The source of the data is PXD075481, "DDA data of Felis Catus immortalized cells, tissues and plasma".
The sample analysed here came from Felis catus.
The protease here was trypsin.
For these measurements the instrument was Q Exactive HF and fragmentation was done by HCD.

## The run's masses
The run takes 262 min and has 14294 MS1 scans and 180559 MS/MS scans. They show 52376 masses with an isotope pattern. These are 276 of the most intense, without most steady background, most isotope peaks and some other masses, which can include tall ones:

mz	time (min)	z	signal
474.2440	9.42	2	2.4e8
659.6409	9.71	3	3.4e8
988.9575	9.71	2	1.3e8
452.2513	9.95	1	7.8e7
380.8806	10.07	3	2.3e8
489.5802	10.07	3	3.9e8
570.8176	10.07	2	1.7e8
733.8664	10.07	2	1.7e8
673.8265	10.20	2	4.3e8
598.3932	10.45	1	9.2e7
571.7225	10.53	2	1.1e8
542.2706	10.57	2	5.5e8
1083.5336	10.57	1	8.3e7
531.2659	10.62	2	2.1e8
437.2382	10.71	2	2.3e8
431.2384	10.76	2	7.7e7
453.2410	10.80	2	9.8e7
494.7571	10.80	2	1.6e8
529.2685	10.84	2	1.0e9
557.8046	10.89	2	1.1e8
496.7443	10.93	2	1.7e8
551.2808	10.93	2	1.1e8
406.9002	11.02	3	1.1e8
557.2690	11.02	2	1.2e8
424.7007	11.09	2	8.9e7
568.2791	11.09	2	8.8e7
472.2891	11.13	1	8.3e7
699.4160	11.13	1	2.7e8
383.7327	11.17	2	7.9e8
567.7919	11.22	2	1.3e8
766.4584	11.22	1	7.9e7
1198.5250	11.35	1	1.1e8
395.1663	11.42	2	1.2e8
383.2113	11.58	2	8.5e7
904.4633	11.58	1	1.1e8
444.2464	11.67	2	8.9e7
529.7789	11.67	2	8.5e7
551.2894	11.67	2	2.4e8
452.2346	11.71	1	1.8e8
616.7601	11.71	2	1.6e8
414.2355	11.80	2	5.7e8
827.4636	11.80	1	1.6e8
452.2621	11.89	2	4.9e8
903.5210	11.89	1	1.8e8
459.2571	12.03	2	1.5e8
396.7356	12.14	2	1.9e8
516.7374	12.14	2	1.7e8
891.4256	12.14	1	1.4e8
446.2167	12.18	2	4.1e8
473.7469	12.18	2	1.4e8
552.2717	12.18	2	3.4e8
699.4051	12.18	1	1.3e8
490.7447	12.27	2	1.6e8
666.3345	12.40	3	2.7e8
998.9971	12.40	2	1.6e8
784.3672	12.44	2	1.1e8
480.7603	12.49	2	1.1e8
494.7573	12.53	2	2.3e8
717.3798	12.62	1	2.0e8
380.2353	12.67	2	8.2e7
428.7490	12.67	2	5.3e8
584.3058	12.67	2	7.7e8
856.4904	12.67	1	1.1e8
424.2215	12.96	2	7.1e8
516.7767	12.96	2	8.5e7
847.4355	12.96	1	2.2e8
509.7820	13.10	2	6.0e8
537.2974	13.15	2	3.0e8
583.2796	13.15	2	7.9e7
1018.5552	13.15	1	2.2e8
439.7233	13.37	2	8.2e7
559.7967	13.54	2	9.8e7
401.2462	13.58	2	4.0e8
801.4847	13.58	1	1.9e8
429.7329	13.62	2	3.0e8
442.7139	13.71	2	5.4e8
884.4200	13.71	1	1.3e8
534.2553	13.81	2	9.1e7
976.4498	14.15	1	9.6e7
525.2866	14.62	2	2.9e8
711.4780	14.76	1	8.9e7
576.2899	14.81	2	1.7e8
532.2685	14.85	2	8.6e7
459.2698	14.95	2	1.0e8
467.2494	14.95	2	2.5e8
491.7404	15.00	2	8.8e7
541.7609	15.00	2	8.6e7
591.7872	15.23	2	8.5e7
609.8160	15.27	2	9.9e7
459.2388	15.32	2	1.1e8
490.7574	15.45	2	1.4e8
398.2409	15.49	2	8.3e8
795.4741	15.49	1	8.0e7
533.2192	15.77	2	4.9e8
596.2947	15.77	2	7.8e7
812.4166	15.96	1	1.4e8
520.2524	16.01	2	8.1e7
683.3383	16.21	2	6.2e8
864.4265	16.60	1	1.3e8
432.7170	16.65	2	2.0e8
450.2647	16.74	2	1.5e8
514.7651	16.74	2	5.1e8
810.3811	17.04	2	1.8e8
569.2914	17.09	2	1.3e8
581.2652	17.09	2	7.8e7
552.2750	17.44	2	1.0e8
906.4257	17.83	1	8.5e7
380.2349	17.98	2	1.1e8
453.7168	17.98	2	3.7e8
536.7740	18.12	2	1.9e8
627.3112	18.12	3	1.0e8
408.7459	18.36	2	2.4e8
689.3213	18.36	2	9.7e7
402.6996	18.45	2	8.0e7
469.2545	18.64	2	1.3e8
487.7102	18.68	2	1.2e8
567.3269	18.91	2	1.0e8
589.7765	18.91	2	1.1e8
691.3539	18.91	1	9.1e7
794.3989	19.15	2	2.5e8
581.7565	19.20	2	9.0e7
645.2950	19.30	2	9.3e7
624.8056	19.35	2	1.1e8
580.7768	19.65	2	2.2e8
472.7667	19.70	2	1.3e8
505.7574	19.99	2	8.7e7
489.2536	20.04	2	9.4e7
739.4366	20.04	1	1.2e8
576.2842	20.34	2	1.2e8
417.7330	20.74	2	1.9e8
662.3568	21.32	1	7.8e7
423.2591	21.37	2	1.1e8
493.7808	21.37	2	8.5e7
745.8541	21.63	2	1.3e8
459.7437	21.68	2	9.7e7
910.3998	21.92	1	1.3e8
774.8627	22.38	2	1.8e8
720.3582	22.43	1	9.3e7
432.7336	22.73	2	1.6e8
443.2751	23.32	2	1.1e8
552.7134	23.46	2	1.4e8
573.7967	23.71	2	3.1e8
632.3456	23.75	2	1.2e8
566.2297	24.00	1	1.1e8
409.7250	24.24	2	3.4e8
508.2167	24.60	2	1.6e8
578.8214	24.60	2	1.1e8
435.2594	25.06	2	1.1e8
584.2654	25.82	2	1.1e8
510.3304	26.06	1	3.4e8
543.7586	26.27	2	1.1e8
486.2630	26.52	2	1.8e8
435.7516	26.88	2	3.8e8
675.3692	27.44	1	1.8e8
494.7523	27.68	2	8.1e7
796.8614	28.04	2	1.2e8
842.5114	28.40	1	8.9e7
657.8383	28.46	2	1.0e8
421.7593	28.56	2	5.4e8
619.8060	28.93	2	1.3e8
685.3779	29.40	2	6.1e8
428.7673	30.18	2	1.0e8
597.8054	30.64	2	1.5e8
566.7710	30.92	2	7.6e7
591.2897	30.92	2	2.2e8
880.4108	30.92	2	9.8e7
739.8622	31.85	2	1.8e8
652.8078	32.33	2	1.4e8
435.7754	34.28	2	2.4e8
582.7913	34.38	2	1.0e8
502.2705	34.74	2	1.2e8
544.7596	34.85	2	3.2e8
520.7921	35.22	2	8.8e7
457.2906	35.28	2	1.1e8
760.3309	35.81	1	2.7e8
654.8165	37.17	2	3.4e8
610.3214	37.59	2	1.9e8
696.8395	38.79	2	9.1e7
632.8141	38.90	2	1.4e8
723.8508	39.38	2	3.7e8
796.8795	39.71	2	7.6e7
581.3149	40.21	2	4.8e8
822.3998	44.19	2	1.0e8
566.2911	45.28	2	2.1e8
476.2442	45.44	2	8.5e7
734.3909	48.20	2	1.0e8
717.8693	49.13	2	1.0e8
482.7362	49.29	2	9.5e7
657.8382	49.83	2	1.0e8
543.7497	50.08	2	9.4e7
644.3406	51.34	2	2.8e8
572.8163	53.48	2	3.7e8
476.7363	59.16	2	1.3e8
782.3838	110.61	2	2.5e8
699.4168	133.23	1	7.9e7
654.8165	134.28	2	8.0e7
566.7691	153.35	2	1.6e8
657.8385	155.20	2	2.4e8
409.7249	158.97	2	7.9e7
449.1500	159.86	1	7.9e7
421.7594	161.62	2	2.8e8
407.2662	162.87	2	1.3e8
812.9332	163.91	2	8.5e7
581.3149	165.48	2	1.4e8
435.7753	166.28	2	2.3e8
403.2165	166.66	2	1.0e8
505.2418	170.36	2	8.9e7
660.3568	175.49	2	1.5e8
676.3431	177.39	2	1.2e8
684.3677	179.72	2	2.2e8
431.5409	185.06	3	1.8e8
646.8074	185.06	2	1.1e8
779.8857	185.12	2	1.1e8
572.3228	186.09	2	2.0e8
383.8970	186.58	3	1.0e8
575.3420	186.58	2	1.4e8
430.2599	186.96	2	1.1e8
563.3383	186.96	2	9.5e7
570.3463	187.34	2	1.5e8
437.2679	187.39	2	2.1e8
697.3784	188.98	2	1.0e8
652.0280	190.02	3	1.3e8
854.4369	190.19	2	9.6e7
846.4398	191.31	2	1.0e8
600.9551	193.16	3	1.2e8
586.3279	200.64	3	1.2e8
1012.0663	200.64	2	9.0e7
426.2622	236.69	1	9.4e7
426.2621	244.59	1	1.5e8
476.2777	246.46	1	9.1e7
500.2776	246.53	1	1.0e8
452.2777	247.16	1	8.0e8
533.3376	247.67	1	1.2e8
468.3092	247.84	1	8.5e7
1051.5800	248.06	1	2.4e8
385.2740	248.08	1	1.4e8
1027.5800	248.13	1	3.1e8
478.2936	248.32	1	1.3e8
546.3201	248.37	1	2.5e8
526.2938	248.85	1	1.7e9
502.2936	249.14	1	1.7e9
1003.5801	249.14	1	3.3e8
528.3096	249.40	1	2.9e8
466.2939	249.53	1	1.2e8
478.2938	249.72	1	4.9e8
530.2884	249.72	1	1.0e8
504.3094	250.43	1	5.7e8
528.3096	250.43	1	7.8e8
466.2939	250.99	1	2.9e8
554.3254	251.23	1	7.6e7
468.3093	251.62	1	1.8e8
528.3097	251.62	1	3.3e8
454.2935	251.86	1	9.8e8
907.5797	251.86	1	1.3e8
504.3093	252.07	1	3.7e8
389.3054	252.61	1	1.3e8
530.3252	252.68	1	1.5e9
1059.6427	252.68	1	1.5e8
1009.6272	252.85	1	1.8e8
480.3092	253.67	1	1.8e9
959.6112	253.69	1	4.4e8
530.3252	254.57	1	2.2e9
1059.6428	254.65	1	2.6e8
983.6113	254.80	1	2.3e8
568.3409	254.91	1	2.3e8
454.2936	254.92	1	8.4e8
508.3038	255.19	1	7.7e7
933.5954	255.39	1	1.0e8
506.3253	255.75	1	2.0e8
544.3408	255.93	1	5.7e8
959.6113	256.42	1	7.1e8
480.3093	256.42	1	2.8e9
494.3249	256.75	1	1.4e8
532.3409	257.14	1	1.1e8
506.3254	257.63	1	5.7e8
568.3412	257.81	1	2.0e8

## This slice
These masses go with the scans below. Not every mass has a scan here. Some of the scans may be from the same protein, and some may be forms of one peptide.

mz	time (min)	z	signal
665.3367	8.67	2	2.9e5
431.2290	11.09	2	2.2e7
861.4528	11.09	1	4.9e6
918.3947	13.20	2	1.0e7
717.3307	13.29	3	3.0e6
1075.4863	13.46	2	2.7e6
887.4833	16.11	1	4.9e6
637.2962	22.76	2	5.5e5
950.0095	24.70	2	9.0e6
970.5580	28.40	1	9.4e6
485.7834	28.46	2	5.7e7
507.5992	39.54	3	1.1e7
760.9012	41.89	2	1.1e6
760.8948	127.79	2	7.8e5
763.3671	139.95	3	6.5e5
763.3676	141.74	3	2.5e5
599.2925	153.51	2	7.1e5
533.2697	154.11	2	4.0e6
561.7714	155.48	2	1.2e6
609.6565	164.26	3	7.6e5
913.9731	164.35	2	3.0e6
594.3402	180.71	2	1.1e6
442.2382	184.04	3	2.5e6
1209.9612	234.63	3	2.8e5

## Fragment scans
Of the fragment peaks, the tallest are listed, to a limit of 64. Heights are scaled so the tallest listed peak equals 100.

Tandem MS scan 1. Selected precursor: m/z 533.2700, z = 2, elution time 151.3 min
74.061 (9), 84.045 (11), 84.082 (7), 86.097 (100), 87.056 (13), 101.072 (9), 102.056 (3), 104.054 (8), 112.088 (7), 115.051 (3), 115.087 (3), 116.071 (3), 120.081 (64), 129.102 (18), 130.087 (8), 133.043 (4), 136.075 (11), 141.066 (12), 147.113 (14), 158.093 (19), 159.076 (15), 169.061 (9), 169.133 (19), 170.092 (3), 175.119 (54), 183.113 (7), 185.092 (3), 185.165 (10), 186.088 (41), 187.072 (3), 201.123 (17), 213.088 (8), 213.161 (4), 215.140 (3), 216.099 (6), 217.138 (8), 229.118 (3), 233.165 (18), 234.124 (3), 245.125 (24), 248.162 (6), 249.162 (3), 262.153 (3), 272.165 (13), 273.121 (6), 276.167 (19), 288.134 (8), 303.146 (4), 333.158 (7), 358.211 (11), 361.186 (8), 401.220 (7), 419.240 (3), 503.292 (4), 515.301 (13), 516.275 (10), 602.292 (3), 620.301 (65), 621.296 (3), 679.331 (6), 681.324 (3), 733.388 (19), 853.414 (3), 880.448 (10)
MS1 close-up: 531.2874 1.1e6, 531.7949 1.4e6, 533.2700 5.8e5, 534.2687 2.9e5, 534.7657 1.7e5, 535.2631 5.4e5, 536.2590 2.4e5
Call: ANFISQETR 0.95
From: Brain enriched myelin associated protein 1 (BCAS1, A0ABI7WJM5)
Fragment matches:
T immonium: 74.06
E-H2O immonium: 84.05
L/I immonium: 86.10
N immonium: 87.06
Q immonium: 101.07
E immonium: 102.06
R-NH3 immonium: 112.09
F immonium: 120.08
a2+: 158.09
b2-NH3+: 169.06
y1+: 175.12
internal-IS-H2O: 183.11
b2+: 186.09
internal-IS: 201.12
internal-SQ: 216.10
y2+: 276.17
b3+: 333.16
y5-H2O+: 602.29
y5+: 620.30
y6+: 733.39
y7+: 880.45

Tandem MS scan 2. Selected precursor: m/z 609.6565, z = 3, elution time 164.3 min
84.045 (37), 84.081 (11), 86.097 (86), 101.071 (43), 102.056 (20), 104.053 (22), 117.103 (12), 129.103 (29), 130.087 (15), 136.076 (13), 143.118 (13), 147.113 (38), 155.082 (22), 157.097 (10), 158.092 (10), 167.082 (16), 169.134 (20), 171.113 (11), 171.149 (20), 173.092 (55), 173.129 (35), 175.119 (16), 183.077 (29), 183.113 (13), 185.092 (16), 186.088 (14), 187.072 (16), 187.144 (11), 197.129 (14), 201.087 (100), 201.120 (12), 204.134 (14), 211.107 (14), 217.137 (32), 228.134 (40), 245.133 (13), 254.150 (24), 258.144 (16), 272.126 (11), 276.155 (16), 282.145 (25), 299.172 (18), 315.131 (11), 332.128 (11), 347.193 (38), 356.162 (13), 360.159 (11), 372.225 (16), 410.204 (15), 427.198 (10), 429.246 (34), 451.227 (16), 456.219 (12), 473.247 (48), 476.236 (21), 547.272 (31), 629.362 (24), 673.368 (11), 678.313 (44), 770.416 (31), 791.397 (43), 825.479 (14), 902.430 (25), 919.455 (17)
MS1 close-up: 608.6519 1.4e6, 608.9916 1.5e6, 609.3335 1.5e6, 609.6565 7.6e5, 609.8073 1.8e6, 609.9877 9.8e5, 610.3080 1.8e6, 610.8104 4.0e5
Call: MLDAQVQTDPVSIGPAGK 0.90
From: Brain enriched myelin associated protein 1 (BCAS1, A0ABI7WJM5)
Fragment matches:
Q-NH3 immonium: 84.05
K-NH3 immonium: 84.08
L/I immonium: 86.10
Q immonium: 101.07
M immonium: 104.05
y1-H2O+: 129.10
y1-NH3+: 130.09
y1+: 147.11
y2+: 204.13
a2+: 217.14
b2+: 245.13
y3-NH3+: 258.14
internal-AQV: 299.17
internal-DAQ: 315.13
b3+: 360.16
y4+: 372.23
y5+: 429.25
y7+: 629.36
y9+: 825.48
Probable second peptide in the scan: EAVQLMAEAEK, 2+, precursor 609.80. Ions: b2+ 201.09, y2+ 276.16, y3+ 347.19, y4+ 476.24, y5+ 547.27, y6+ 678.31, y7+ 791.40, y8+ 919.46

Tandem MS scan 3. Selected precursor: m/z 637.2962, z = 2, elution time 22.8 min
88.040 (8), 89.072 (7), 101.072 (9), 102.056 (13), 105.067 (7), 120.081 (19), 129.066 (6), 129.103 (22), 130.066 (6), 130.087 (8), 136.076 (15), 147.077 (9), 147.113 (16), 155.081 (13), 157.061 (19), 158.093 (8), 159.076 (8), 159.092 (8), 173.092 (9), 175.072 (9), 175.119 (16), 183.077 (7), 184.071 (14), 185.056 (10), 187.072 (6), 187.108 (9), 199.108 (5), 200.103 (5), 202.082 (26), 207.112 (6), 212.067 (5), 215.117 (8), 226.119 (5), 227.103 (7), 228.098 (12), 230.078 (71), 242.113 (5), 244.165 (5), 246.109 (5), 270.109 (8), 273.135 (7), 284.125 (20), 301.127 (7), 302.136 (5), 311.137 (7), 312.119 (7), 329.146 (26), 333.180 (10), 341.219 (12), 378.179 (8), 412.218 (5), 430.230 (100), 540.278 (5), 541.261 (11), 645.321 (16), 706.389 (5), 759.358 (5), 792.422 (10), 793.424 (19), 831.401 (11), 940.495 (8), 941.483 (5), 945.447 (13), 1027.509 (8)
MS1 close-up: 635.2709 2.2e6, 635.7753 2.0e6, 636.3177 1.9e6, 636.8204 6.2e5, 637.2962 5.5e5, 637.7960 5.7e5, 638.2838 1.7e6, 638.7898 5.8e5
Call: NDVNWSQPGEK 0.99
From: ENTH domain-containing protein (PICALM, A0ABI7YYW7)
Fragment matches:
D immonium: 88.04
Q immonium: 101.07
E immonium: 102.06
y1-H2O+: 129.10
y1-NH3+: 130.09
y1+: 147.11
internal-PG: 155.08
internal-GE-CO: 159.08
W immonium: 159.09
internal-GE: 187.07
a2+: 202.08
b2-H2O+: 212.07
internal-QP: 226.12
b2+: 230.08
internal-PGE: 284.13
b3-H2O+: 311.14
b3-NH3+: 312.12
b3+: 329.15
y3+: 333.18
y4-H2O+: 412.22
y4+: 430.23
y5-H2O+: 540.28
y5-NH3+: 541.26
y6+: 645.32
y7+: 831.40
y8+: 945.45

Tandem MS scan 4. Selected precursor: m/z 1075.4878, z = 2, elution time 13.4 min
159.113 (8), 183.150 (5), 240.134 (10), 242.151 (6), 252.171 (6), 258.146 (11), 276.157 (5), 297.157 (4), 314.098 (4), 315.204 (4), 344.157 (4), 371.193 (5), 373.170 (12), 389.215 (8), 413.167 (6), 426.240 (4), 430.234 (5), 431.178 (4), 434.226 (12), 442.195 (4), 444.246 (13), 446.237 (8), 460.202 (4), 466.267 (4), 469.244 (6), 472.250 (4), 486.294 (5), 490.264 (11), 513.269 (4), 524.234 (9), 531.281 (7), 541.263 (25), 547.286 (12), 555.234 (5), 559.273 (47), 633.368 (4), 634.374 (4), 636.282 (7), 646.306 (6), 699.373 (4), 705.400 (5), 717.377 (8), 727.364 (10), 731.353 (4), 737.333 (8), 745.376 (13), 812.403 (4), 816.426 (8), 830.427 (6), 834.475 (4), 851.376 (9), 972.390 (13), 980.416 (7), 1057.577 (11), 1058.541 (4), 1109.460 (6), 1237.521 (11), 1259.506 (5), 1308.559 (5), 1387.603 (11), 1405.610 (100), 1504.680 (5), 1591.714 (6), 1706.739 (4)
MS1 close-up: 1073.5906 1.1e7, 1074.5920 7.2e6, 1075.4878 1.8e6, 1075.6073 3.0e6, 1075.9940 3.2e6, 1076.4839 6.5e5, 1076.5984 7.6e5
Call: SVKEDSVPAGAEENTSDSAEK 0.99
From: Brain enriched myelin associated protein 1 (BCAS1, A0ABI7WJM5)
Fragment matches:
a2+: 159.11
y2-H2O+: 258.15
y2+: 276.16
internal-PAGA: 297.16
b3+: 315.20
internal-KED: 373.17
b4-H2O+: 426.24
internal-EDSV: 431.18
y4+: 434.23
b4+: 444.25
internal-KEDS: 460.20
a5+: 531.28
b5-H2O+: 541.26
y10++: 555.23
b5+: 559.27
y6+: 636.28
b6+: 646.31
a7+: 717.38
b7-H2O+: 727.36
y7+: 737.33
b7+: 745.38
y8+: 851.38
y9+: 980.42
y10+: 1109.46
y12+: 1237.52
y13+: 1308.56
y14-H2O+: 1387.60
y14+: 1405.61
y15+: 1504.68
y16+: 1591.71
y17+: 1706.74

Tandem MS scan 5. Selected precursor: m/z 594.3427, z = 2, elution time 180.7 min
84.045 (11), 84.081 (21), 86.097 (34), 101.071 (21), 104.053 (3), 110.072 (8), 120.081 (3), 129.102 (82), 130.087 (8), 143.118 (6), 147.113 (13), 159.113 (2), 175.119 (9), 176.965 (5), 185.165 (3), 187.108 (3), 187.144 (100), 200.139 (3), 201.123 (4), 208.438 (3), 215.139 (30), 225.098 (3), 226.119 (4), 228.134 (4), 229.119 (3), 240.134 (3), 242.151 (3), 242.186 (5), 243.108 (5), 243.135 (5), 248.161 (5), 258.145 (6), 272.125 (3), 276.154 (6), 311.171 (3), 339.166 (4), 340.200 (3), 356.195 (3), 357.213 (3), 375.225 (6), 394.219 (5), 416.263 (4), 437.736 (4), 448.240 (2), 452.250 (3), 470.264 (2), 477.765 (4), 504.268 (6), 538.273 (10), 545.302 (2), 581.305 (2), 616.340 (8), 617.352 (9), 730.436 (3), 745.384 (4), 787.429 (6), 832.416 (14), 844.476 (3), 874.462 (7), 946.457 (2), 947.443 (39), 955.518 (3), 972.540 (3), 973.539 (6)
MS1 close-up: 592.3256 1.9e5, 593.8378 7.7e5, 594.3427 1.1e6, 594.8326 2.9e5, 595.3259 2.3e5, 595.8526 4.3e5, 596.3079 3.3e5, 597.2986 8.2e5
Call: TLVSPNKAETK 0.90; else TLQNILEVEK isolated at M+1 0.10
From: Brain enriched myelin associated protein 1 (BCAS1, A0ABI7WJM5)
Fragment matches for the leading candidate:
E-H2O immonium: 84.05
K-NH3 immonium: 84.08
L/I immonium: 86.10
y1-H2O+: 129.10
y1-NH3+: 130.09
y1+: 147.11
a2+: 187.14
b2+: 215.14
y2+: 248.16
internal-PNK: 340.20
y7++: 394.22
y8++: 437.74
y4+: 448.24
y7+: 787.43
y8+: 874.46
y9-H2O+: 955.52
y9+: 973.54
Probable second peptide in the scan: LKDSEAELQR, 2+, precursor 594.82. Ions: y1+ 175.12, b2+ 242.19, b3+ 357.21, y3+ 416.26, y4+ 545.30, y5+ 616.34, y6+ 745.38, y7+ 832.42, y8+ 947.44

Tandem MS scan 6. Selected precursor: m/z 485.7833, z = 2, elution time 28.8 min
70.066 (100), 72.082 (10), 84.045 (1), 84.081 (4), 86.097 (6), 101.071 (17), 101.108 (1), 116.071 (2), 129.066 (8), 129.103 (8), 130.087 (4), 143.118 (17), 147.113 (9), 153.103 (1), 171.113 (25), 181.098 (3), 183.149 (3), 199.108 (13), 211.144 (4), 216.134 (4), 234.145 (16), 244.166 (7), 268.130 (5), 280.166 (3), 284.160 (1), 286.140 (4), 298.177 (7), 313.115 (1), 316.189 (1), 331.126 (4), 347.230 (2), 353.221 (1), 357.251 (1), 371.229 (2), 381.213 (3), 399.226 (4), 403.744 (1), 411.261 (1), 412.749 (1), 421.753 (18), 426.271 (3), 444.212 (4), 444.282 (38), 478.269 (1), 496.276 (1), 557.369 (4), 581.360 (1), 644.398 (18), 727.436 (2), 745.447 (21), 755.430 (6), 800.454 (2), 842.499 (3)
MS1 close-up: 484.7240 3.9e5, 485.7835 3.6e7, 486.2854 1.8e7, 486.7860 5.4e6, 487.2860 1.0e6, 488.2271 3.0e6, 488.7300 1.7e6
Call: GAPTSLPLSK 0.99
From: Brain enriched myelin associated protein 1 (BCAS1, A0ABI7WJM5)
Fragment matches:
P immonium: 70.07
K-NH3 immonium: 84.08
L/I immonium: 86.10
a2+: 101.07
K immonium: 101.11
b2+: 129.07
y1-H2O+: 129.10
y1-NH3+: 130.09
y1+: 147.11
internal-PT-CO: 171.11
internal-PT-H2O: 181.10
internal-LP-CO: 183.15
internal-PT: 199.11
internal-LP: 211.14
y2-H2O+: 216.13
y2+: 234.15
internal-PTS-H2O: 268.13
internal-SLP-H2O: 280.17
internal-PTS: 286.14
internal-SLP: 298.18
y3+: 347.23
internal-PTSL: 399.23
internal-SLPL: 411.26
y8-H2O++: 412.75
y8++: 421.75
y4-H2O+: 426.27
y4+: 444.28
internal-PTSLP: 496.28
y5+: 557.37
y6+: 644.40
y7-H2O+: 727.44
y7+: 745.45
y8+: 842.50

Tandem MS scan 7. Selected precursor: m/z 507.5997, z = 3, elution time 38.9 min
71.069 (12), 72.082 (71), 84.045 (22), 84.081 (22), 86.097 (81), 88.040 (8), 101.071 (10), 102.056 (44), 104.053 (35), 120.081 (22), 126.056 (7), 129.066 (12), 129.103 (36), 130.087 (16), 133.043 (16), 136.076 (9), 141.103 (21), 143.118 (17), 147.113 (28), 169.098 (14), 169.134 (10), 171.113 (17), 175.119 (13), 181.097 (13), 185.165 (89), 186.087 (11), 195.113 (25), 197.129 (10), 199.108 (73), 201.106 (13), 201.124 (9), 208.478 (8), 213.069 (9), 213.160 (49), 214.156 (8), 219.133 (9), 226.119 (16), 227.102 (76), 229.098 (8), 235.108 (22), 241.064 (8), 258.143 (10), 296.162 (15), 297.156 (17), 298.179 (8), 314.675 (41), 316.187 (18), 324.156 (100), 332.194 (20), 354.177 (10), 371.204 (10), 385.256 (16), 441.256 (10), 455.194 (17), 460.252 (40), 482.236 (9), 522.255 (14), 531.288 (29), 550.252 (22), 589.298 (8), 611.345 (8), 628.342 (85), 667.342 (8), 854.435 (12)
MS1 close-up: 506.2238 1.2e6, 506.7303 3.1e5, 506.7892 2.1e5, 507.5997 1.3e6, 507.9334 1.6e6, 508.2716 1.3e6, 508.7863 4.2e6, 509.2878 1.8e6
Call: VIMPPEPEPAGAGQK 0.99
From: Brain enriched myelin associated protein 1 (BCAS1, A0ABI7WJM5)
Fragment matches:
V immonium: 72.08
E-H2O immonium: 84.05
K-NH3 immonium: 84.08
L/I immonium: 86.10
Q immonium: 101.07
E immonium: 102.06
M immonium: 104.05
internal-AG: 129.07
y1-H2O+: 129.10
y1-NH3+: 130.09
internal-PA-CO: 141.10
y1+: 147.11
internal-PA: 169.10
a2+: 185.17
internal-GQ: 186.09
internal-PP: 195.11
internal-PE-CO: 199.11
b2+: 213.16
internal-PAG: 226.12
internal-PE: 227.10
y2-NH3+: 258.14
internal-PAGA: 297.16
y7++: 314.68
internal-PPE: 324.16
y3+: 332.19
internal-PAGAG: 354.18
b4+: 441.26
internal-MPPE: 455.19
y5+: 460.25
internal-PAGAGQ: 482.24
y6+: 531.29
internal-PPEPE: 550.25
y12++: 589.30
y7+: 628.34
y9+: 854.44

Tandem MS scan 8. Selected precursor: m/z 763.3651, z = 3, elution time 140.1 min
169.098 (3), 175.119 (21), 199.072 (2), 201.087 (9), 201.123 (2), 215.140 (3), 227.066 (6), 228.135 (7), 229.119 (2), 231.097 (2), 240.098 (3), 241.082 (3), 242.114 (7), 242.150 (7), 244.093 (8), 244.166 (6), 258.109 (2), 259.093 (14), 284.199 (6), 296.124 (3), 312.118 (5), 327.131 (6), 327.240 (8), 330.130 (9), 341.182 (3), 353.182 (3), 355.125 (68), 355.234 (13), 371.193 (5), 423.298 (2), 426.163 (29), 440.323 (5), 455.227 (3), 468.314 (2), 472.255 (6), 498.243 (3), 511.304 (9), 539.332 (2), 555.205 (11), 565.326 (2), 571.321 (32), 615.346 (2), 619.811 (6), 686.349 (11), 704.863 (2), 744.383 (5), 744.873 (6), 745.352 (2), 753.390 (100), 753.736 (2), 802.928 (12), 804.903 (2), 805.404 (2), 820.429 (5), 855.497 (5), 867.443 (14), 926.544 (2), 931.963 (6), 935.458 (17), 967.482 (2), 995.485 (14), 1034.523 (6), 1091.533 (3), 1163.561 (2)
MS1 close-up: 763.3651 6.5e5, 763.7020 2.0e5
Call: [Gln->pyro-Glu]-QDQAEEVPGLSRPPDDVPAER 0.99
From: Brain enriched myelin associated protein 1 (BCAS1, A0ABI7WJM5)
Fragment matches:
internal-PA: 169.10
y1+: 175.12
a2+: 199.07
internal-AE: 201.09
internal-LS: 201.12
b2+: 227.07
internal-EV: 229.12
internal-EE-CO: 231.10
internal-EE-H2O: 241.08
internal-DQ: 244.09
internal-EE: 259.09
internal-AEE-H2O: 312.12
a3+: 327.13
internal-AEE: 330.13
b3+: 355.13
b4+: 426.16
y4-NH3+: 455.23
y4+: 472.26
y9++: 498.24
b5+: 555.21
y5+: 571.32
y11++: 619.81
y6+: 686.35
y13++: 704.86
y14-H2O++: 744.38
y14-NH3++: 744.87
y14++: 753.39
y15++: 802.93
y16++: 867.44
y17++: 931.96
y18++: 967.48
y9+: 995.49

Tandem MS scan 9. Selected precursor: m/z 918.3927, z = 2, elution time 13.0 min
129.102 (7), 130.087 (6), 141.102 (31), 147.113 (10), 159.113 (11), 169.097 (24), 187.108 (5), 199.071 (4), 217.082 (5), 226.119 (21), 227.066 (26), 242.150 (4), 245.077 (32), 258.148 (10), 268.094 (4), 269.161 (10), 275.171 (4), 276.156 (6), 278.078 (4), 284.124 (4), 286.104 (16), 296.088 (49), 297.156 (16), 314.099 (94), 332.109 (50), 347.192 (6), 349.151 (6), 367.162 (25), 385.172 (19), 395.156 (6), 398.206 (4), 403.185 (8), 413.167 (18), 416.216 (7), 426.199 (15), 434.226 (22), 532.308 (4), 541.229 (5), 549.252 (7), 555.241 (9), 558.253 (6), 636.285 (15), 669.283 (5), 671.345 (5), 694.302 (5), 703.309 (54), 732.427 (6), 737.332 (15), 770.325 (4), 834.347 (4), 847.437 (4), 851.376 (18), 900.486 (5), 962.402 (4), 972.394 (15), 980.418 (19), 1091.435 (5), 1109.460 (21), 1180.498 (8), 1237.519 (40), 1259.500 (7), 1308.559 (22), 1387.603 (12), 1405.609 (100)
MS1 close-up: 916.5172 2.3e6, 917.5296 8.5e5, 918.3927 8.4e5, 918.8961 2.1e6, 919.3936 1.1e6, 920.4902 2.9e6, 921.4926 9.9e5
Against scan 4, this peptide measures about 314.19 Da lighter. The peaks in common include scan 4's y6+, y7+, y8+, y9+, y10+, y12+, y13+ and y14+. Moved by the same mass: that scan's b5+ to 245.08 (b2+ here), b6+ to 332.11 (b3+ here).
Call: EDSVPAGAEENTSDSAEK 0.99
From: Brain enriched myelin associated protein 1 (BCAS1, A0ABI7WJM5)
Fragment matches:
y1-H2O+: 129.10
y1-NH3+: 130.09
internal-PA-CO: 141.10
y1+: 147.11
internal-SV-CO: 159.11
internal-PA: 169.10
internal-SV: 187.11
a2+: 217.08
internal-PAG: 226.12
b2-H2O+: 227.07
b2+: 245.08
y2-H2O+: 258.15
y2+: 276.16
internal-PAGA: 297.16
b3-H2O+: 314.10
b3+: 332.11
y3+: 347.19
b4-H2O+: 413.17
y4-H2O+: 416.22
internal-PAGAE: 426.20
y4+: 434.23
y5+: 549.25
internal-PAGAEE: 555.24
y6+: 636.29
y14-H2O++: 694.30
y14++: 703.31
y7+: 737.33
y8-NH3+: 834.35
y8+: 851.38
y9-H2O+: 962.40
y9+: 980.42
y10+: 1109.46
y11+: 1180.50
y12+: 1237.52
y13+: 1308.56
y14-H2O+: 1387.60
y14+: 1405.61

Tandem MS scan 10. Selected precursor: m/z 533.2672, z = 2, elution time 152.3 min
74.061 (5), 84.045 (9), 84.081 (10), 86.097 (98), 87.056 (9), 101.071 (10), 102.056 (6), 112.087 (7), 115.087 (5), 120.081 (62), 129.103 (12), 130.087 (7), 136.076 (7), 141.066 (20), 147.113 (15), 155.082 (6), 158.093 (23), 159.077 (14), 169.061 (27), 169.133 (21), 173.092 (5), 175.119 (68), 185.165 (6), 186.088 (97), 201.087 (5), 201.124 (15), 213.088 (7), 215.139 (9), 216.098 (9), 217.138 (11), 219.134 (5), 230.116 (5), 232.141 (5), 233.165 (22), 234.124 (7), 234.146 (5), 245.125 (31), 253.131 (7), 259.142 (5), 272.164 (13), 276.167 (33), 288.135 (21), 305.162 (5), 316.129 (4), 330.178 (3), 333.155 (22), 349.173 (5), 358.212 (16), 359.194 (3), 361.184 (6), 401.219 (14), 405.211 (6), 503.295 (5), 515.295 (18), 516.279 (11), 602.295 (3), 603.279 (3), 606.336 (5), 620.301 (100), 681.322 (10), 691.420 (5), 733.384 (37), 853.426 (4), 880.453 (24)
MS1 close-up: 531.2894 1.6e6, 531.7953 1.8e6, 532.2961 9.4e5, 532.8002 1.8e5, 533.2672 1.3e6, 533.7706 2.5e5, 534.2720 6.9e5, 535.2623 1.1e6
Same precursor as scan 1. Shared peaks include scan 1's b2+, b3+, y1+, y2+, y5+, y6+ and y7+.
Call: ANFISQETR 0.99
From: Brain enriched myelin associated protein 1 (BCAS1, A0ABI7WJM5)
Fragment matches:
T immonium: 74.06
E-H2O immonium: 84.05
L/I immonium: 86.10
N immonium: 87.06
Q immonium: 101.07
E immonium: 102.06
R-NH3 immonium: 112.09
F immonium: 120.08
a2+: 158.09
b2-NH3+: 169.06
y1+: 175.12
b2+: 186.09
internal-IS: 201.12
internal-SQ: 216.10
y2-NH3+: 259.14
y2+: 276.17
a3+: 305.16
b3-NH3+: 316.13
b3+: 333.16
y3+: 405.21
y5-H2O+: 602.30
y5-NH3+: 603.28
y5+: 620.30
y6+: 733.38
y7+: 880.45

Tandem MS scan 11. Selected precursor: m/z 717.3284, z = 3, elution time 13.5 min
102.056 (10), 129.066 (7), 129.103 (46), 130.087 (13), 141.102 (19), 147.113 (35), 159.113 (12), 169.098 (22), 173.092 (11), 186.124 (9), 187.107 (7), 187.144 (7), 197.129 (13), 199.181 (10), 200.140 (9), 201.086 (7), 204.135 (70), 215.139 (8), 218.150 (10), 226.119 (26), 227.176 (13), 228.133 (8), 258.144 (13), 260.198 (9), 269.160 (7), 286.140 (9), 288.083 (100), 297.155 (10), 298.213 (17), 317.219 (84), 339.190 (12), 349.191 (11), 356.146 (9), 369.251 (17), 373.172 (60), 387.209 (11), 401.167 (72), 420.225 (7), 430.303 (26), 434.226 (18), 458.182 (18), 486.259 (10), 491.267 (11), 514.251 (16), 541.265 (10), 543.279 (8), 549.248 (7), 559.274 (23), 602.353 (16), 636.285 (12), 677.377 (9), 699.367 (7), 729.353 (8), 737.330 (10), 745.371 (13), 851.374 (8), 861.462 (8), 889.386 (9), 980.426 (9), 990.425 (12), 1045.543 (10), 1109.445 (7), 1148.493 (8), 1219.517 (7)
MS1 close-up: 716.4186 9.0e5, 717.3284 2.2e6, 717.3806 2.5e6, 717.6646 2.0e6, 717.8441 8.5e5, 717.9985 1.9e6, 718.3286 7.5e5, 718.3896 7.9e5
The same neutral mass as scan 4, in a different charge state and at about the same time. Recurring here: scan 4's b5+, b7+, y4+, y6+, y7+, y8+, y9+ and y10+.
Call: SVKEDSVPAGAEENTSDSAEK 0.99
From: Brain enriched myelin associated protein 1 (BCAS1, A0ABI7WJM5)
Fragment matches:
E immonium: 102.06
y1-H2O+: 129.10
y1-NH3+: 130.09
y1+: 147.11
a2+: 159.11
b2-H2O+: 169.10
b2+: 187.11
internal-PAG: 226.12
y2-H2O+: 258.14
internal-PAGA: 297.16
internal-KED: 373.17
y4+: 434.23
b5-H2O+: 541.27
y5+: 549.25
b5+: 559.27
y6+: 636.29
y7+: 737.33
b7+: 745.37
y8+: 851.37
y9+: 980.43
y10+: 1109.45
y12-H2O+: 1219.52

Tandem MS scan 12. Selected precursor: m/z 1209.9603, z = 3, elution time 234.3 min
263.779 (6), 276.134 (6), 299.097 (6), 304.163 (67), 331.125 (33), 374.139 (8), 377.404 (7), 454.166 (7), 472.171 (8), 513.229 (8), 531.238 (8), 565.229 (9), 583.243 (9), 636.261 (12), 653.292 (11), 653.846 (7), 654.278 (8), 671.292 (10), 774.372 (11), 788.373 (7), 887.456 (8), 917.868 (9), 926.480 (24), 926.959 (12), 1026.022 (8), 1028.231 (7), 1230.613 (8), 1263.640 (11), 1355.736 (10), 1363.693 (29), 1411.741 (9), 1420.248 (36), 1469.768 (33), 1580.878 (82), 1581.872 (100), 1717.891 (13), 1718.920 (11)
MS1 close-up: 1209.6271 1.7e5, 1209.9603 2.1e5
Call: none found

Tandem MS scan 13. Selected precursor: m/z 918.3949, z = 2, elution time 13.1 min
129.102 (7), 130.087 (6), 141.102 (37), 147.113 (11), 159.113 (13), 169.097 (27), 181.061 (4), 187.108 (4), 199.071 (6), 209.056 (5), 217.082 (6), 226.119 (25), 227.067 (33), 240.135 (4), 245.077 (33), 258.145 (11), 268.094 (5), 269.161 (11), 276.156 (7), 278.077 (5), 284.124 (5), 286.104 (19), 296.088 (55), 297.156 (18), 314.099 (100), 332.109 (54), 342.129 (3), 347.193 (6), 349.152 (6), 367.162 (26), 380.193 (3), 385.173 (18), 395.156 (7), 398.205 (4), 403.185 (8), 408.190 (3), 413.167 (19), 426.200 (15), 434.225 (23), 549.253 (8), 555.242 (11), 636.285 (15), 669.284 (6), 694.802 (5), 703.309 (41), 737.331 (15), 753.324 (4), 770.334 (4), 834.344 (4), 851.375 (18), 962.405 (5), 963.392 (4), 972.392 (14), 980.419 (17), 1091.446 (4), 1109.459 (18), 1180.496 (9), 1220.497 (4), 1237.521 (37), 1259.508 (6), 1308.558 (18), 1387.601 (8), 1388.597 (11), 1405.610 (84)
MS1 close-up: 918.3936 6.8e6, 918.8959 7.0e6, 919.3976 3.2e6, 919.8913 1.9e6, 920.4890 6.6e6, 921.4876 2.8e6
The same precursor as scan 9 and at about the same time. Shared peaks include scan 9's y8+, y9+, y10+, y11+, y12+, y13+, y14+ and y14++.
Call: EDSVPAGAEENTSDSAEK 0.99
From: Brain enriched myelin associated protein 1 (BCAS1, A0ABI7WJM5)
Fragment matches:
y1-H2O+: 129.10
y1-NH3+: 130.09
internal-PA-CO: 141.10
y1+: 147.11
internal-SV-CO: 159.11
internal-PA: 169.10
internal-SV: 187.11
a2+: 217.08
internal-PAG: 226.12
b2-H2O+: 227.07
b2+: 245.08
y2-H2O+: 258.15
y2+: 276.16
internal-PAGA: 297.16
b3-H2O+: 314.10
b3+: 332.11
y3+: 347.19
b4-H2O+: 413.17
internal-PAGAE: 426.20
y4+: 434.23
y5+: 549.25
internal-PAGAEE: 555.24
y6+: 636.29
y14-NH3++: 694.80
y14++: 703.31
y7+: 737.33
y8-NH3+: 834.34
y8+: 851.38
y9-H2O+: 962.41
y9-NH3+: 963.39
y9+: 980.42
y10-H2O+: 1091.45
y10+: 1109.46
y11+: 1180.50
y12-NH3+: 1220.50
y12+: 1237.52
y13+: 1308.56
y14-H2O+: 1387.60
y14-H2O+ 13C: 1388.60
y14+: 1405.61

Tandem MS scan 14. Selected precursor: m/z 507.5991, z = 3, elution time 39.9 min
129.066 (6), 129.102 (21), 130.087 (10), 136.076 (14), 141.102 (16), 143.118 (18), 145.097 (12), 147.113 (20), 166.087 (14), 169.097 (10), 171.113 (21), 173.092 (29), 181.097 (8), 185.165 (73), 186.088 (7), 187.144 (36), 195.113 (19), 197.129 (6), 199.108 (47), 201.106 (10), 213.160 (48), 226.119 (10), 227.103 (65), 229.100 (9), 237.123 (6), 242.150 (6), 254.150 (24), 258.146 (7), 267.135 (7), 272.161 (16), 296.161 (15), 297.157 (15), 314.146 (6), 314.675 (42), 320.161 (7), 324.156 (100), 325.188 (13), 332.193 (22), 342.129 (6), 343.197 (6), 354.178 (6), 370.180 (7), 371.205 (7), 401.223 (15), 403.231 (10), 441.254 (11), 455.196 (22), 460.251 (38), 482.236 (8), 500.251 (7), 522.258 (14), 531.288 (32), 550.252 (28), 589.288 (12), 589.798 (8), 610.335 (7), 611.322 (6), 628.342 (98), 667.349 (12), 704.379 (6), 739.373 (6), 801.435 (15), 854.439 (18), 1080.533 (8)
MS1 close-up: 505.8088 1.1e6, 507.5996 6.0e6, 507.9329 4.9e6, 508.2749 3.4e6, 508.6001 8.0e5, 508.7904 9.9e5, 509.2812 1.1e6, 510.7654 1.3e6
The same precursor as scan 7. Recurring here: that scan's b4+, y1+, y3+, y5+, y6+, y7+, y7++ and y9+.
Call: VIMPPEPEPAGAGQK 0.99
From: Brain enriched myelin associated protein 1 (BCAS1, A0ABI7WJM5)
Fragment matches:
y1-H2O+: 129.10
y1-NH3+: 130.09
y1+: 147.11
a2+: 185.17
internal-GAG: 186.09
b2+: 213.16
internal-PAG: 226.12
y2-NH3+: 258.15
internal-PAGA: 297.16
internal-GAGQ: 314.15
y7++: 314.68
internal-PPE: 324.16
y3+: 332.19
internal-PAGAG: 354.18
y4+: 403.23
b4+: 441.25
internal-MPPE: 455.20
y5+: 460.25
internal-PAGAGQ: 482.24
y6+: 531.29
internal-PPEPE: 550.25
y7-NH3+: 611.32
y7+: 628.34
b6+: 667.35
y8-H2O+: 739.37
y9+: 854.44
y11+: 1080.53

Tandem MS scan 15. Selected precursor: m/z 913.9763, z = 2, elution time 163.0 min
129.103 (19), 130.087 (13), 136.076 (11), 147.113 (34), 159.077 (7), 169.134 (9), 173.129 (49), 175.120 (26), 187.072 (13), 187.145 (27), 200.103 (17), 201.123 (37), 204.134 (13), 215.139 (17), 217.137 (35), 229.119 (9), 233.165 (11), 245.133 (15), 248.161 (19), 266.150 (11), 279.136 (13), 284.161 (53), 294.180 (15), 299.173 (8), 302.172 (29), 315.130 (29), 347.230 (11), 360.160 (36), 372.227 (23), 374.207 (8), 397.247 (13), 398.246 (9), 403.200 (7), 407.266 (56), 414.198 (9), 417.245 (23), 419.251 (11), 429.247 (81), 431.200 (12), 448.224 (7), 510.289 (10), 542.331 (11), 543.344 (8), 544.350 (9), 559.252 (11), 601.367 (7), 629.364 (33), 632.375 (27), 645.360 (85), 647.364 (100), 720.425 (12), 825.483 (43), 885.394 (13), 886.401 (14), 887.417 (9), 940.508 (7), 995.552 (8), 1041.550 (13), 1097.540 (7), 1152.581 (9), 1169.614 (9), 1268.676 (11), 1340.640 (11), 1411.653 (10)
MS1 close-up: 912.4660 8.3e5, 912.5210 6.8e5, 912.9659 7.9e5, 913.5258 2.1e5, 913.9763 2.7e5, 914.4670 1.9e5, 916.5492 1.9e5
The same neutral mass as scan 2, at another charge. The peaks in common include scan 2's b2+, b3+, y1+, y2+, y4+, y5+, y7+ and y9+.
Call: MLDAQVQTDPVSIGPAGK 0.99
From: Brain enriched myelin associated protein 1 (BCAS1, A0ABI7WJM5)
Fragment matches:
y1-H2O+: 129.10
y1-NH3+: 130.09
y1+: 147.11
y2+: 204.13
a2+: 217.14
b2+: 245.13
internal-PVS-H2O: 266.15
internal-PVS: 284.16
internal-AQV: 299.17
internal-DAQ: 315.13
b3+: 360.16
y4+: 372.23
internal-PVSI: 397.25
a4+: 403.20
internal-DAQV: 414.20
y5+: 429.25
b4+: 431.20
y6+: 542.33
b5+: 559.25
y7+: 629.36
y9+: 825.48
b8+: 887.42
y10+: 940.51
y11+: 1041.55
y12-NH3+: 1152.58
y12+: 1169.61
y13+: 1268.68

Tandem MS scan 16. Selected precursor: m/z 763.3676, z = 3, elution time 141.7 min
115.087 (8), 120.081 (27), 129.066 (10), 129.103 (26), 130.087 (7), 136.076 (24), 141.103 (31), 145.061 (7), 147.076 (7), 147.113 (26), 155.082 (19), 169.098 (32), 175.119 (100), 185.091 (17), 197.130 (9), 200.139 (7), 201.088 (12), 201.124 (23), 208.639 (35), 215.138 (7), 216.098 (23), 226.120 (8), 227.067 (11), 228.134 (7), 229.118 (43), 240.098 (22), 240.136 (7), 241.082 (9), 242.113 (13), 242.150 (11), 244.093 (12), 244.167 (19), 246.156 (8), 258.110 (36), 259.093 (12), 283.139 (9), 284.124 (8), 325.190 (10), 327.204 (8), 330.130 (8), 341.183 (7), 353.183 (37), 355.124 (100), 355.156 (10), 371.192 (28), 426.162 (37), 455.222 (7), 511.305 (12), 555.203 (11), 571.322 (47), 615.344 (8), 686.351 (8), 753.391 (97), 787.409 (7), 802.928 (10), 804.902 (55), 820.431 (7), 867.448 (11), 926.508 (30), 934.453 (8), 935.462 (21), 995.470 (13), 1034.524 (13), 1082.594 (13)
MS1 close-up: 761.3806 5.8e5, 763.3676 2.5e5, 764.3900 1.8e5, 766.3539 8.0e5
Same precursor as scan 8, but 2 min later. Recurring here: that scan's b5+, y1+, y5+, y6+, y9+, y14++, y15++ and y16++.
Call: [Gln->pyro-Glu]-QDQAEEVPGLSRPPDDVPAER 0.99
From: Brain enriched myelin associated protein 1 (BCAS1, A0ABI7WJM5)
Fragment matches:
y1+: 175.12
b2+: 227.07
internal-AEE: 330.13
b3+: 355.12
b4+: 426.16
y4-NH3+: 455.22
b5+: 555.20
y5+: 571.32
y6+: 686.35
y14++: 753.39
y15++: 802.93
y16++: 867.45
y9+: 995.47

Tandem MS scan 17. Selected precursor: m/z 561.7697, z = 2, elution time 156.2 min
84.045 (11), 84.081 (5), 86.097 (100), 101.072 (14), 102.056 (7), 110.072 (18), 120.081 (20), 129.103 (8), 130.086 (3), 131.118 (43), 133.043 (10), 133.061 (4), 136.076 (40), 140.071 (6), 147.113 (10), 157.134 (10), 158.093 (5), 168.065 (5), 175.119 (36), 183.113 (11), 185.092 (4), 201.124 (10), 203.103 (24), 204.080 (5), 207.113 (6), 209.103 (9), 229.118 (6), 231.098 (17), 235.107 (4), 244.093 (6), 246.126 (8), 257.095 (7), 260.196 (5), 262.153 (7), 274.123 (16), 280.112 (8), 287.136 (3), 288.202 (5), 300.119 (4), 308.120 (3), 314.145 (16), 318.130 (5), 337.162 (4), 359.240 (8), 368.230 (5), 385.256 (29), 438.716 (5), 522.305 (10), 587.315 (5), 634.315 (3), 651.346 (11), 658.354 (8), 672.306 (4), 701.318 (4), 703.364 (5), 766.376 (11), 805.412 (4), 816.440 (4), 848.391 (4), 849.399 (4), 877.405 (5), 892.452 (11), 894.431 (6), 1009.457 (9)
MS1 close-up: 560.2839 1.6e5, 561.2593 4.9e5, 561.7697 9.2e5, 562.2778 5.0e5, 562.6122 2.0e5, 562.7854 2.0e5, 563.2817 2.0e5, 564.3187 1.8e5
Call: LDQDEYALR 0.99
From: Trifunctional enzyme subunit beta, mitochondrial (HADHB, A0ABI7XL76)
Fragment matches:
E-H2O immonium: 84.05
L/I immonium: 86.10
Q immonium: 101.07
E immonium: 102.06
Y immonium: 136.08
y1-NH3+: 158.09
y1+: 175.12
a2+: 201.12
b2+: 229.12
y2+: 288.20
y3+: 359.24
y7-H2O++: 438.72
y4+: 522.31
y5-NH3+: 634.32
y5+: 651.35
y6+: 766.38
y7-NH3+: 877.41
y7+: 894.43
y8+: 1009.46

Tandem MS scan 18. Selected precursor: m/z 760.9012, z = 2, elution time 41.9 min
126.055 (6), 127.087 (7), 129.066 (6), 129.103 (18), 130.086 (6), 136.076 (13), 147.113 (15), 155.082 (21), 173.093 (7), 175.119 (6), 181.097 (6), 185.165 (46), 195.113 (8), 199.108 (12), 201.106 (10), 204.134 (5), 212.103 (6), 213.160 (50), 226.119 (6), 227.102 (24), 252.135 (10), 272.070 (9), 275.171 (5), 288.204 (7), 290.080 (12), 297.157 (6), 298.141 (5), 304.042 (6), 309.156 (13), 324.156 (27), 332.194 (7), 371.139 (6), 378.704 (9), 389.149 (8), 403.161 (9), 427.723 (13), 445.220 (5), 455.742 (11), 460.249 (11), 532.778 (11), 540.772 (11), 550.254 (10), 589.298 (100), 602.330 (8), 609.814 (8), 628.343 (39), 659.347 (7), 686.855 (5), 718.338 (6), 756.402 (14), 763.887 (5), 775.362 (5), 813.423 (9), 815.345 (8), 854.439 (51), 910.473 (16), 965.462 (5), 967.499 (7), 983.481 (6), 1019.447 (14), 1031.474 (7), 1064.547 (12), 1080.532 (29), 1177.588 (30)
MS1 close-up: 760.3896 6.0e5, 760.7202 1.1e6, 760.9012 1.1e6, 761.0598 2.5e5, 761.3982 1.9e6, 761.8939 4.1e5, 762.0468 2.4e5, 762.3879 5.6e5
Same neutral mass as scan 7, at another charge, but 3 min later. The peaks in common include that scan's b2+, y1+, y3+, y5+, y7+, y9+ and y12++.
Call: VIMPPEPEPAGAGQK 0.99
From: Brain enriched myelin associated protein 1 (BCAS1, A0ABI7WJM5)
Fragment matches:
internal-AG: 129.07
y1-H2O+: 129.10
y1-NH3+: 130.09
y1+: 147.11
a2+: 185.17
internal-PP: 195.11
internal-PE-CO: 199.11
b2+: 213.16
internal-PAG: 226.12
internal-PE: 227.10
y2+: 275.17
internal-PAGA: 297.16
internal-EPA: 298.14
internal-PPE: 324.16
y3+: 332.19
y9++: 427.72
y5+: 460.25
y11++: 540.77
internal-PPEPE: 550.25
y12++: 589.30
y7+: 628.34
y9+: 854.44
y10-H2O+: 965.46
y10+: 983.48
y11+: 1080.53
y12+: 1177.59

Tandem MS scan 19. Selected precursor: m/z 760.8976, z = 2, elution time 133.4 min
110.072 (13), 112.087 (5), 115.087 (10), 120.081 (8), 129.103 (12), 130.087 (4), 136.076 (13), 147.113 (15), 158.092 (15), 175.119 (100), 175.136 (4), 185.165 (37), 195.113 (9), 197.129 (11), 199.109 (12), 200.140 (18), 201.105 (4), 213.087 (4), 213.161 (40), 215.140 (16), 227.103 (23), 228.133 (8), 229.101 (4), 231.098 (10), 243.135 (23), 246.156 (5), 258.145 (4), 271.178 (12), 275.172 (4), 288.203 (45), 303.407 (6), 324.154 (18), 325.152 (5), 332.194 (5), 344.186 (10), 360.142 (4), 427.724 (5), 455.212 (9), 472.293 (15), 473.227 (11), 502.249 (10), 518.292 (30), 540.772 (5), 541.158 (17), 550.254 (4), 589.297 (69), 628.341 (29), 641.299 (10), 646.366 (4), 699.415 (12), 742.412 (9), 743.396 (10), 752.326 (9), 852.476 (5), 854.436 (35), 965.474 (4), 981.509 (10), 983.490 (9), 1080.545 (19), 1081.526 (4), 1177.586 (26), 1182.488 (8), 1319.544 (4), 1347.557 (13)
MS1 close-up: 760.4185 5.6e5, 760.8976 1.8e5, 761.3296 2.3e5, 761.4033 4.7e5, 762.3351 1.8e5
The same neutral mass as scan 7, in a different charge state, but 95 min later. Shared peaks include scan 7's b2+, y1+, y3+, y7+, y9+ and y12++.
Call: VIMPPEPEPAGAGQK 0.99
From: Brain enriched myelin associated protein 1 (BCAS1, A0ABI7WJM5)
Fragment matches:
y1-H2O+: 129.10
y1-NH3+: 130.09
y1+: 147.11
a2+: 185.17
b2+: 213.16
y2-NH3+: 258.15
y2+: 275.17
internal-PPE: 324.15
y3+: 332.19
y9++: 427.72
y11++: 540.77
internal-PPEPE: 550.25
y12++: 589.30
y7+: 628.34
y9+: 854.44
y10-H2O+: 965.47
y10+: 983.49
y11+: 1080.55
y12+: 1177.59

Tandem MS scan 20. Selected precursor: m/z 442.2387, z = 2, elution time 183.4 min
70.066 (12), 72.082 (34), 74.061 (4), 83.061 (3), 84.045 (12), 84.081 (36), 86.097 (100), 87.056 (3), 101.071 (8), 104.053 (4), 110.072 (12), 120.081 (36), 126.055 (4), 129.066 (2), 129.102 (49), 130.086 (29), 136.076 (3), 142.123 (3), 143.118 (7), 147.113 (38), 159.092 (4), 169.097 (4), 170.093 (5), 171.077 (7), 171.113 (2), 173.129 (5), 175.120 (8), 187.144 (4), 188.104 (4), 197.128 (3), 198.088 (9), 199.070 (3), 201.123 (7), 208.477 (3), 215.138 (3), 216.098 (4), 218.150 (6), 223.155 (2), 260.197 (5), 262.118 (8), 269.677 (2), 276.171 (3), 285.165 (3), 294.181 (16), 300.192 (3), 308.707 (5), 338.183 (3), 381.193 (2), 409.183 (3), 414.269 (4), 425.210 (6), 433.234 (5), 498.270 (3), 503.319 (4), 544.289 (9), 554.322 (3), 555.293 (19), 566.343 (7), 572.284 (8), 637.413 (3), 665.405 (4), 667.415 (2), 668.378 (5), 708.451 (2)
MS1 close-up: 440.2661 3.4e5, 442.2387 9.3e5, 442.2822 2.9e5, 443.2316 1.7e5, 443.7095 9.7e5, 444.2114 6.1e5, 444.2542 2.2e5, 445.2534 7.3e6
Call: QSLGGFFK 0.85
From: Brain enriched myelin associated protein 1 (BCAS1, A0ABI7WJM5)
Fragment matches:
Q-NH3 immonium: 84.05
K-NH3 immonium: 84.08
L/I immonium: 86.10
a1+: 101.07
F immonium: 120.08
y1-H2O+: 129.10
y1-NH3+: 130.09
internal-LG-CO: 143.12
y1+: 147.11
internal-LG: 171.11
internal-SL-CO: 173.13
a2+: 188.10
b2-H2O+: 198.09
b2-NH3+: 199.07
internal-SL: 201.12
b2+: 216.10
internal-GGF: 262.12
y2-H2O+: 276.17
y2+: 294.18
b5-H2O+: 425.21
p-H2O++: 433.23
y4+: 498.27
y5+: 555.29
b6-H2O+: 572.28
y6+: 668.38

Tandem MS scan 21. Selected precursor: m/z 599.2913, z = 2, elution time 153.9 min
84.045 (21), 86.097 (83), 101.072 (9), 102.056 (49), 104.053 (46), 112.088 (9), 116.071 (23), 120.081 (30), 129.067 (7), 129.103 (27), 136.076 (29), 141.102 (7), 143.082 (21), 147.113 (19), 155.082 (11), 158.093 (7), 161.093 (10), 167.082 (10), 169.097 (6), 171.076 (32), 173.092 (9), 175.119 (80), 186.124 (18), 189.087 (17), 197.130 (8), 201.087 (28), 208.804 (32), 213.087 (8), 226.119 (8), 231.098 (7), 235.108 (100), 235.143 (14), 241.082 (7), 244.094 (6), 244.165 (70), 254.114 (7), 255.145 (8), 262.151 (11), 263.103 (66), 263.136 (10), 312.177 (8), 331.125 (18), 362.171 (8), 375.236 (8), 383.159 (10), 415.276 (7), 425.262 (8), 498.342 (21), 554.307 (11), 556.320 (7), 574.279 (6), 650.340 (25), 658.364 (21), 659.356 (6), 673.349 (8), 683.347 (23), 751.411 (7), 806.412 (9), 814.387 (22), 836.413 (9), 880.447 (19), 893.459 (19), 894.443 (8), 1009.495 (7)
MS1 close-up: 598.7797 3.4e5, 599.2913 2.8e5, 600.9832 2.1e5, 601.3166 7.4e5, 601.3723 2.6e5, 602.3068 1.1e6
Call: DFVYVSQDPK 0.85
From: Trifunctional enzyme subunit beta, mitochondrial (HADHB, A0ABI7XL76)
Fragment matches:
Q-NH3 immonium: 84.05
Q immonium: 101.07
F immonium: 120.08
y1-H2O+: 129.10
Y immonium: 136.08
y1+: 147.11
a2+: 235.11
y2+: 244.17
b2+: 263.10
internal-SQD: 331.13
b3+: 362.17
y5+: 574.28
y6+: 673.35
y7+: 836.41

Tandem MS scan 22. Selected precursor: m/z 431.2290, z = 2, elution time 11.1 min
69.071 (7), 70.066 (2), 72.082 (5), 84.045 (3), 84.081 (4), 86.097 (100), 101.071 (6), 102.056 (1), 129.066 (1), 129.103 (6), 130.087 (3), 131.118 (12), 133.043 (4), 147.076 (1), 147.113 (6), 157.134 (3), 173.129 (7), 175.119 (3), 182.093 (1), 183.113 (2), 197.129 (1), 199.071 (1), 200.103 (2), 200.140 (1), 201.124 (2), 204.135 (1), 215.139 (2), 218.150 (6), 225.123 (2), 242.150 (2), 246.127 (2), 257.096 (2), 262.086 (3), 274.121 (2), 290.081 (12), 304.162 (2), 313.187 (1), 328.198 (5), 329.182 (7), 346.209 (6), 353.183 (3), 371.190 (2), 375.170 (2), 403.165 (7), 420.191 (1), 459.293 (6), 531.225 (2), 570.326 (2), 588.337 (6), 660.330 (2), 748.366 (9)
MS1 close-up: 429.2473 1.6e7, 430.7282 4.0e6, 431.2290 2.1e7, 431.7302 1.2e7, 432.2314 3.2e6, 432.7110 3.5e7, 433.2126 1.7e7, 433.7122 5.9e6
Call: IC[Carbamidomethyl]EIQAK 0.99
From: Brain enriched myelin associated protein 1 (BCAS1, A0ABI7WJM5)
Fragment matches:
E-H2O immonium: 84.05
K-NH3 immonium: 84.08
L/I immonium: 86.10
Q immonium: 101.07
E immonium: 102.06
y1-H2O+: 129.10
y1-NH3+: 130.09
C(cam) immonium: 133.04
y1+: 147.11
internal-QA: 200.10
y2-H2O+: 200.14
y2-NH3+: 201.12
y2+: 218.15
internal-IQ: 242.15
a2+: 246.13
internal-C[Carbamidomethyl]E-CO: 262.09
b2+: 274.12
internal-C[Carbamidomethyl]E: 290.08
internal-IQA: 313.19
y3-H2O+: 328.20
y3-NH3+: 329.18
y3+: 346.21
internal-EIQ-H2O: 353.18
internal-EIQ: 371.19
a3+: 375.17
b3+: 403.17
y4+: 459.29
internal-C[Carbamidomethyl]EIQ: 531.23
y5-H2O+: 570.33
y5+: 588.34
y6+: 748.37

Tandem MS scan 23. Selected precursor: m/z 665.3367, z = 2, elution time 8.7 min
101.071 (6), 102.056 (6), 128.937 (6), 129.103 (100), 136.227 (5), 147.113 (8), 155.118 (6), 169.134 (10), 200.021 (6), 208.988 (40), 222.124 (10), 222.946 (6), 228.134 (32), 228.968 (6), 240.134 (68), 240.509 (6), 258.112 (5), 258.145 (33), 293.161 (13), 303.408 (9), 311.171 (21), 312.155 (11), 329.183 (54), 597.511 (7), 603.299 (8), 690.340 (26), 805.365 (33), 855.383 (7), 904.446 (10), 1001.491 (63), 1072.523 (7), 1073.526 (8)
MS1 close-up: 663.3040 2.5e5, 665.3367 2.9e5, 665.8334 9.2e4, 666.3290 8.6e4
Call: EKAPVDSQQEAK 0.99
From: Brain enriched myelin associated protein 1 (BCAS1, A0ABI7WJM5)
Fragment matches:
Q immonium: 101.07
a1+: 102.06
y1-H2O+: 129.10
y1+: 147.11
b2-H2O+: 240.13
b2+: 258.15
b3-H2O+: 311.17
b3-NH3+: 312.16
b3+: 329.18
y6+: 690.34
y7+: 805.37
y8+: 904.45
y9+: 1001.49
y10+: 1072.52
y10+ 13C: 1073.53

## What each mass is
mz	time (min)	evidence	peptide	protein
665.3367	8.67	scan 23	EKAPVDSQQEAK	BCAS1
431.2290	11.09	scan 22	IC[Carbamidomethyl]EIQAK	BCAS1
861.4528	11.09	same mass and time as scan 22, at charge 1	IC[Carbamidomethyl]EIQAK	BCAS1
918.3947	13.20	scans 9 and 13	EDSVPAGAEENTSDSAEK	BCAS1
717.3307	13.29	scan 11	SVKEDSVPAGAEENTSDSAEK	BCAS1
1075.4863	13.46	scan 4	SVKEDSVPAGAEENTSDSAEK	BCAS1
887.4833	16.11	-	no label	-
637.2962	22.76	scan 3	NDVNWSQPGEK	PICALM
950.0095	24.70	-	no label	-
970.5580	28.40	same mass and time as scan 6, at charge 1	GAPTSLPLSK	BCAS1
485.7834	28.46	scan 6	GAPTSLPLSK	BCAS1
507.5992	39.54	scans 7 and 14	VIMPPEPEPAGAGQK	BCAS1
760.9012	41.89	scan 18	VIMPPEPEPAGAGQK	BCAS1
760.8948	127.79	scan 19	VIMPPEPEPAGAGQK	BCAS1
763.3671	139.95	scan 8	[Gln->pyro-Glu]-QDQAEEVPGLSRPPDDVPAER	BCAS1
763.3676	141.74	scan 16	[Gln->pyro-Glu]-QDQAEEVPGLSRPPDDVPAER	BCAS1
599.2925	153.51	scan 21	DFVYVSQDPK	HADHB
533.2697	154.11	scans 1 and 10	ANFISQETR	BCAS1
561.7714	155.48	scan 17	LDQDEYALR	HADHB
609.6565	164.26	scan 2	MLDAQVQTDPVSIGPAGK	BCAS1
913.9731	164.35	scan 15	MLDAQVQTDPVSIGPAGK	BCAS1
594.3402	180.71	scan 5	TLVSPNKAETK	BCAS1
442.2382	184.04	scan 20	QSLGGFFK	BCAS1
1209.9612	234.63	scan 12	no label	-

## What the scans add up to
- Scans 1, 2, 4, 5, 6, 7, 8, 9, 10, 11, 13, 14, 15, 16, 18, 19, 20, 22 and 23: 11 peptides of Brain enriched myelin associated protein 1 (BCAS1, A0ABI7WJM5). These scans cover residues 205-216, 221-241, 293-303, 325-331, 371-379, 399-408, 414-449, 506-513 and 520-537 of its 539 residues.
- Scans 17 and 21: 2 peptides of Trifunctional enzyme subunit beta, mitochondrial (HADHB, A0ABI7XL76). These scans cover residues 274-282 and 374-383 of its 509 residues.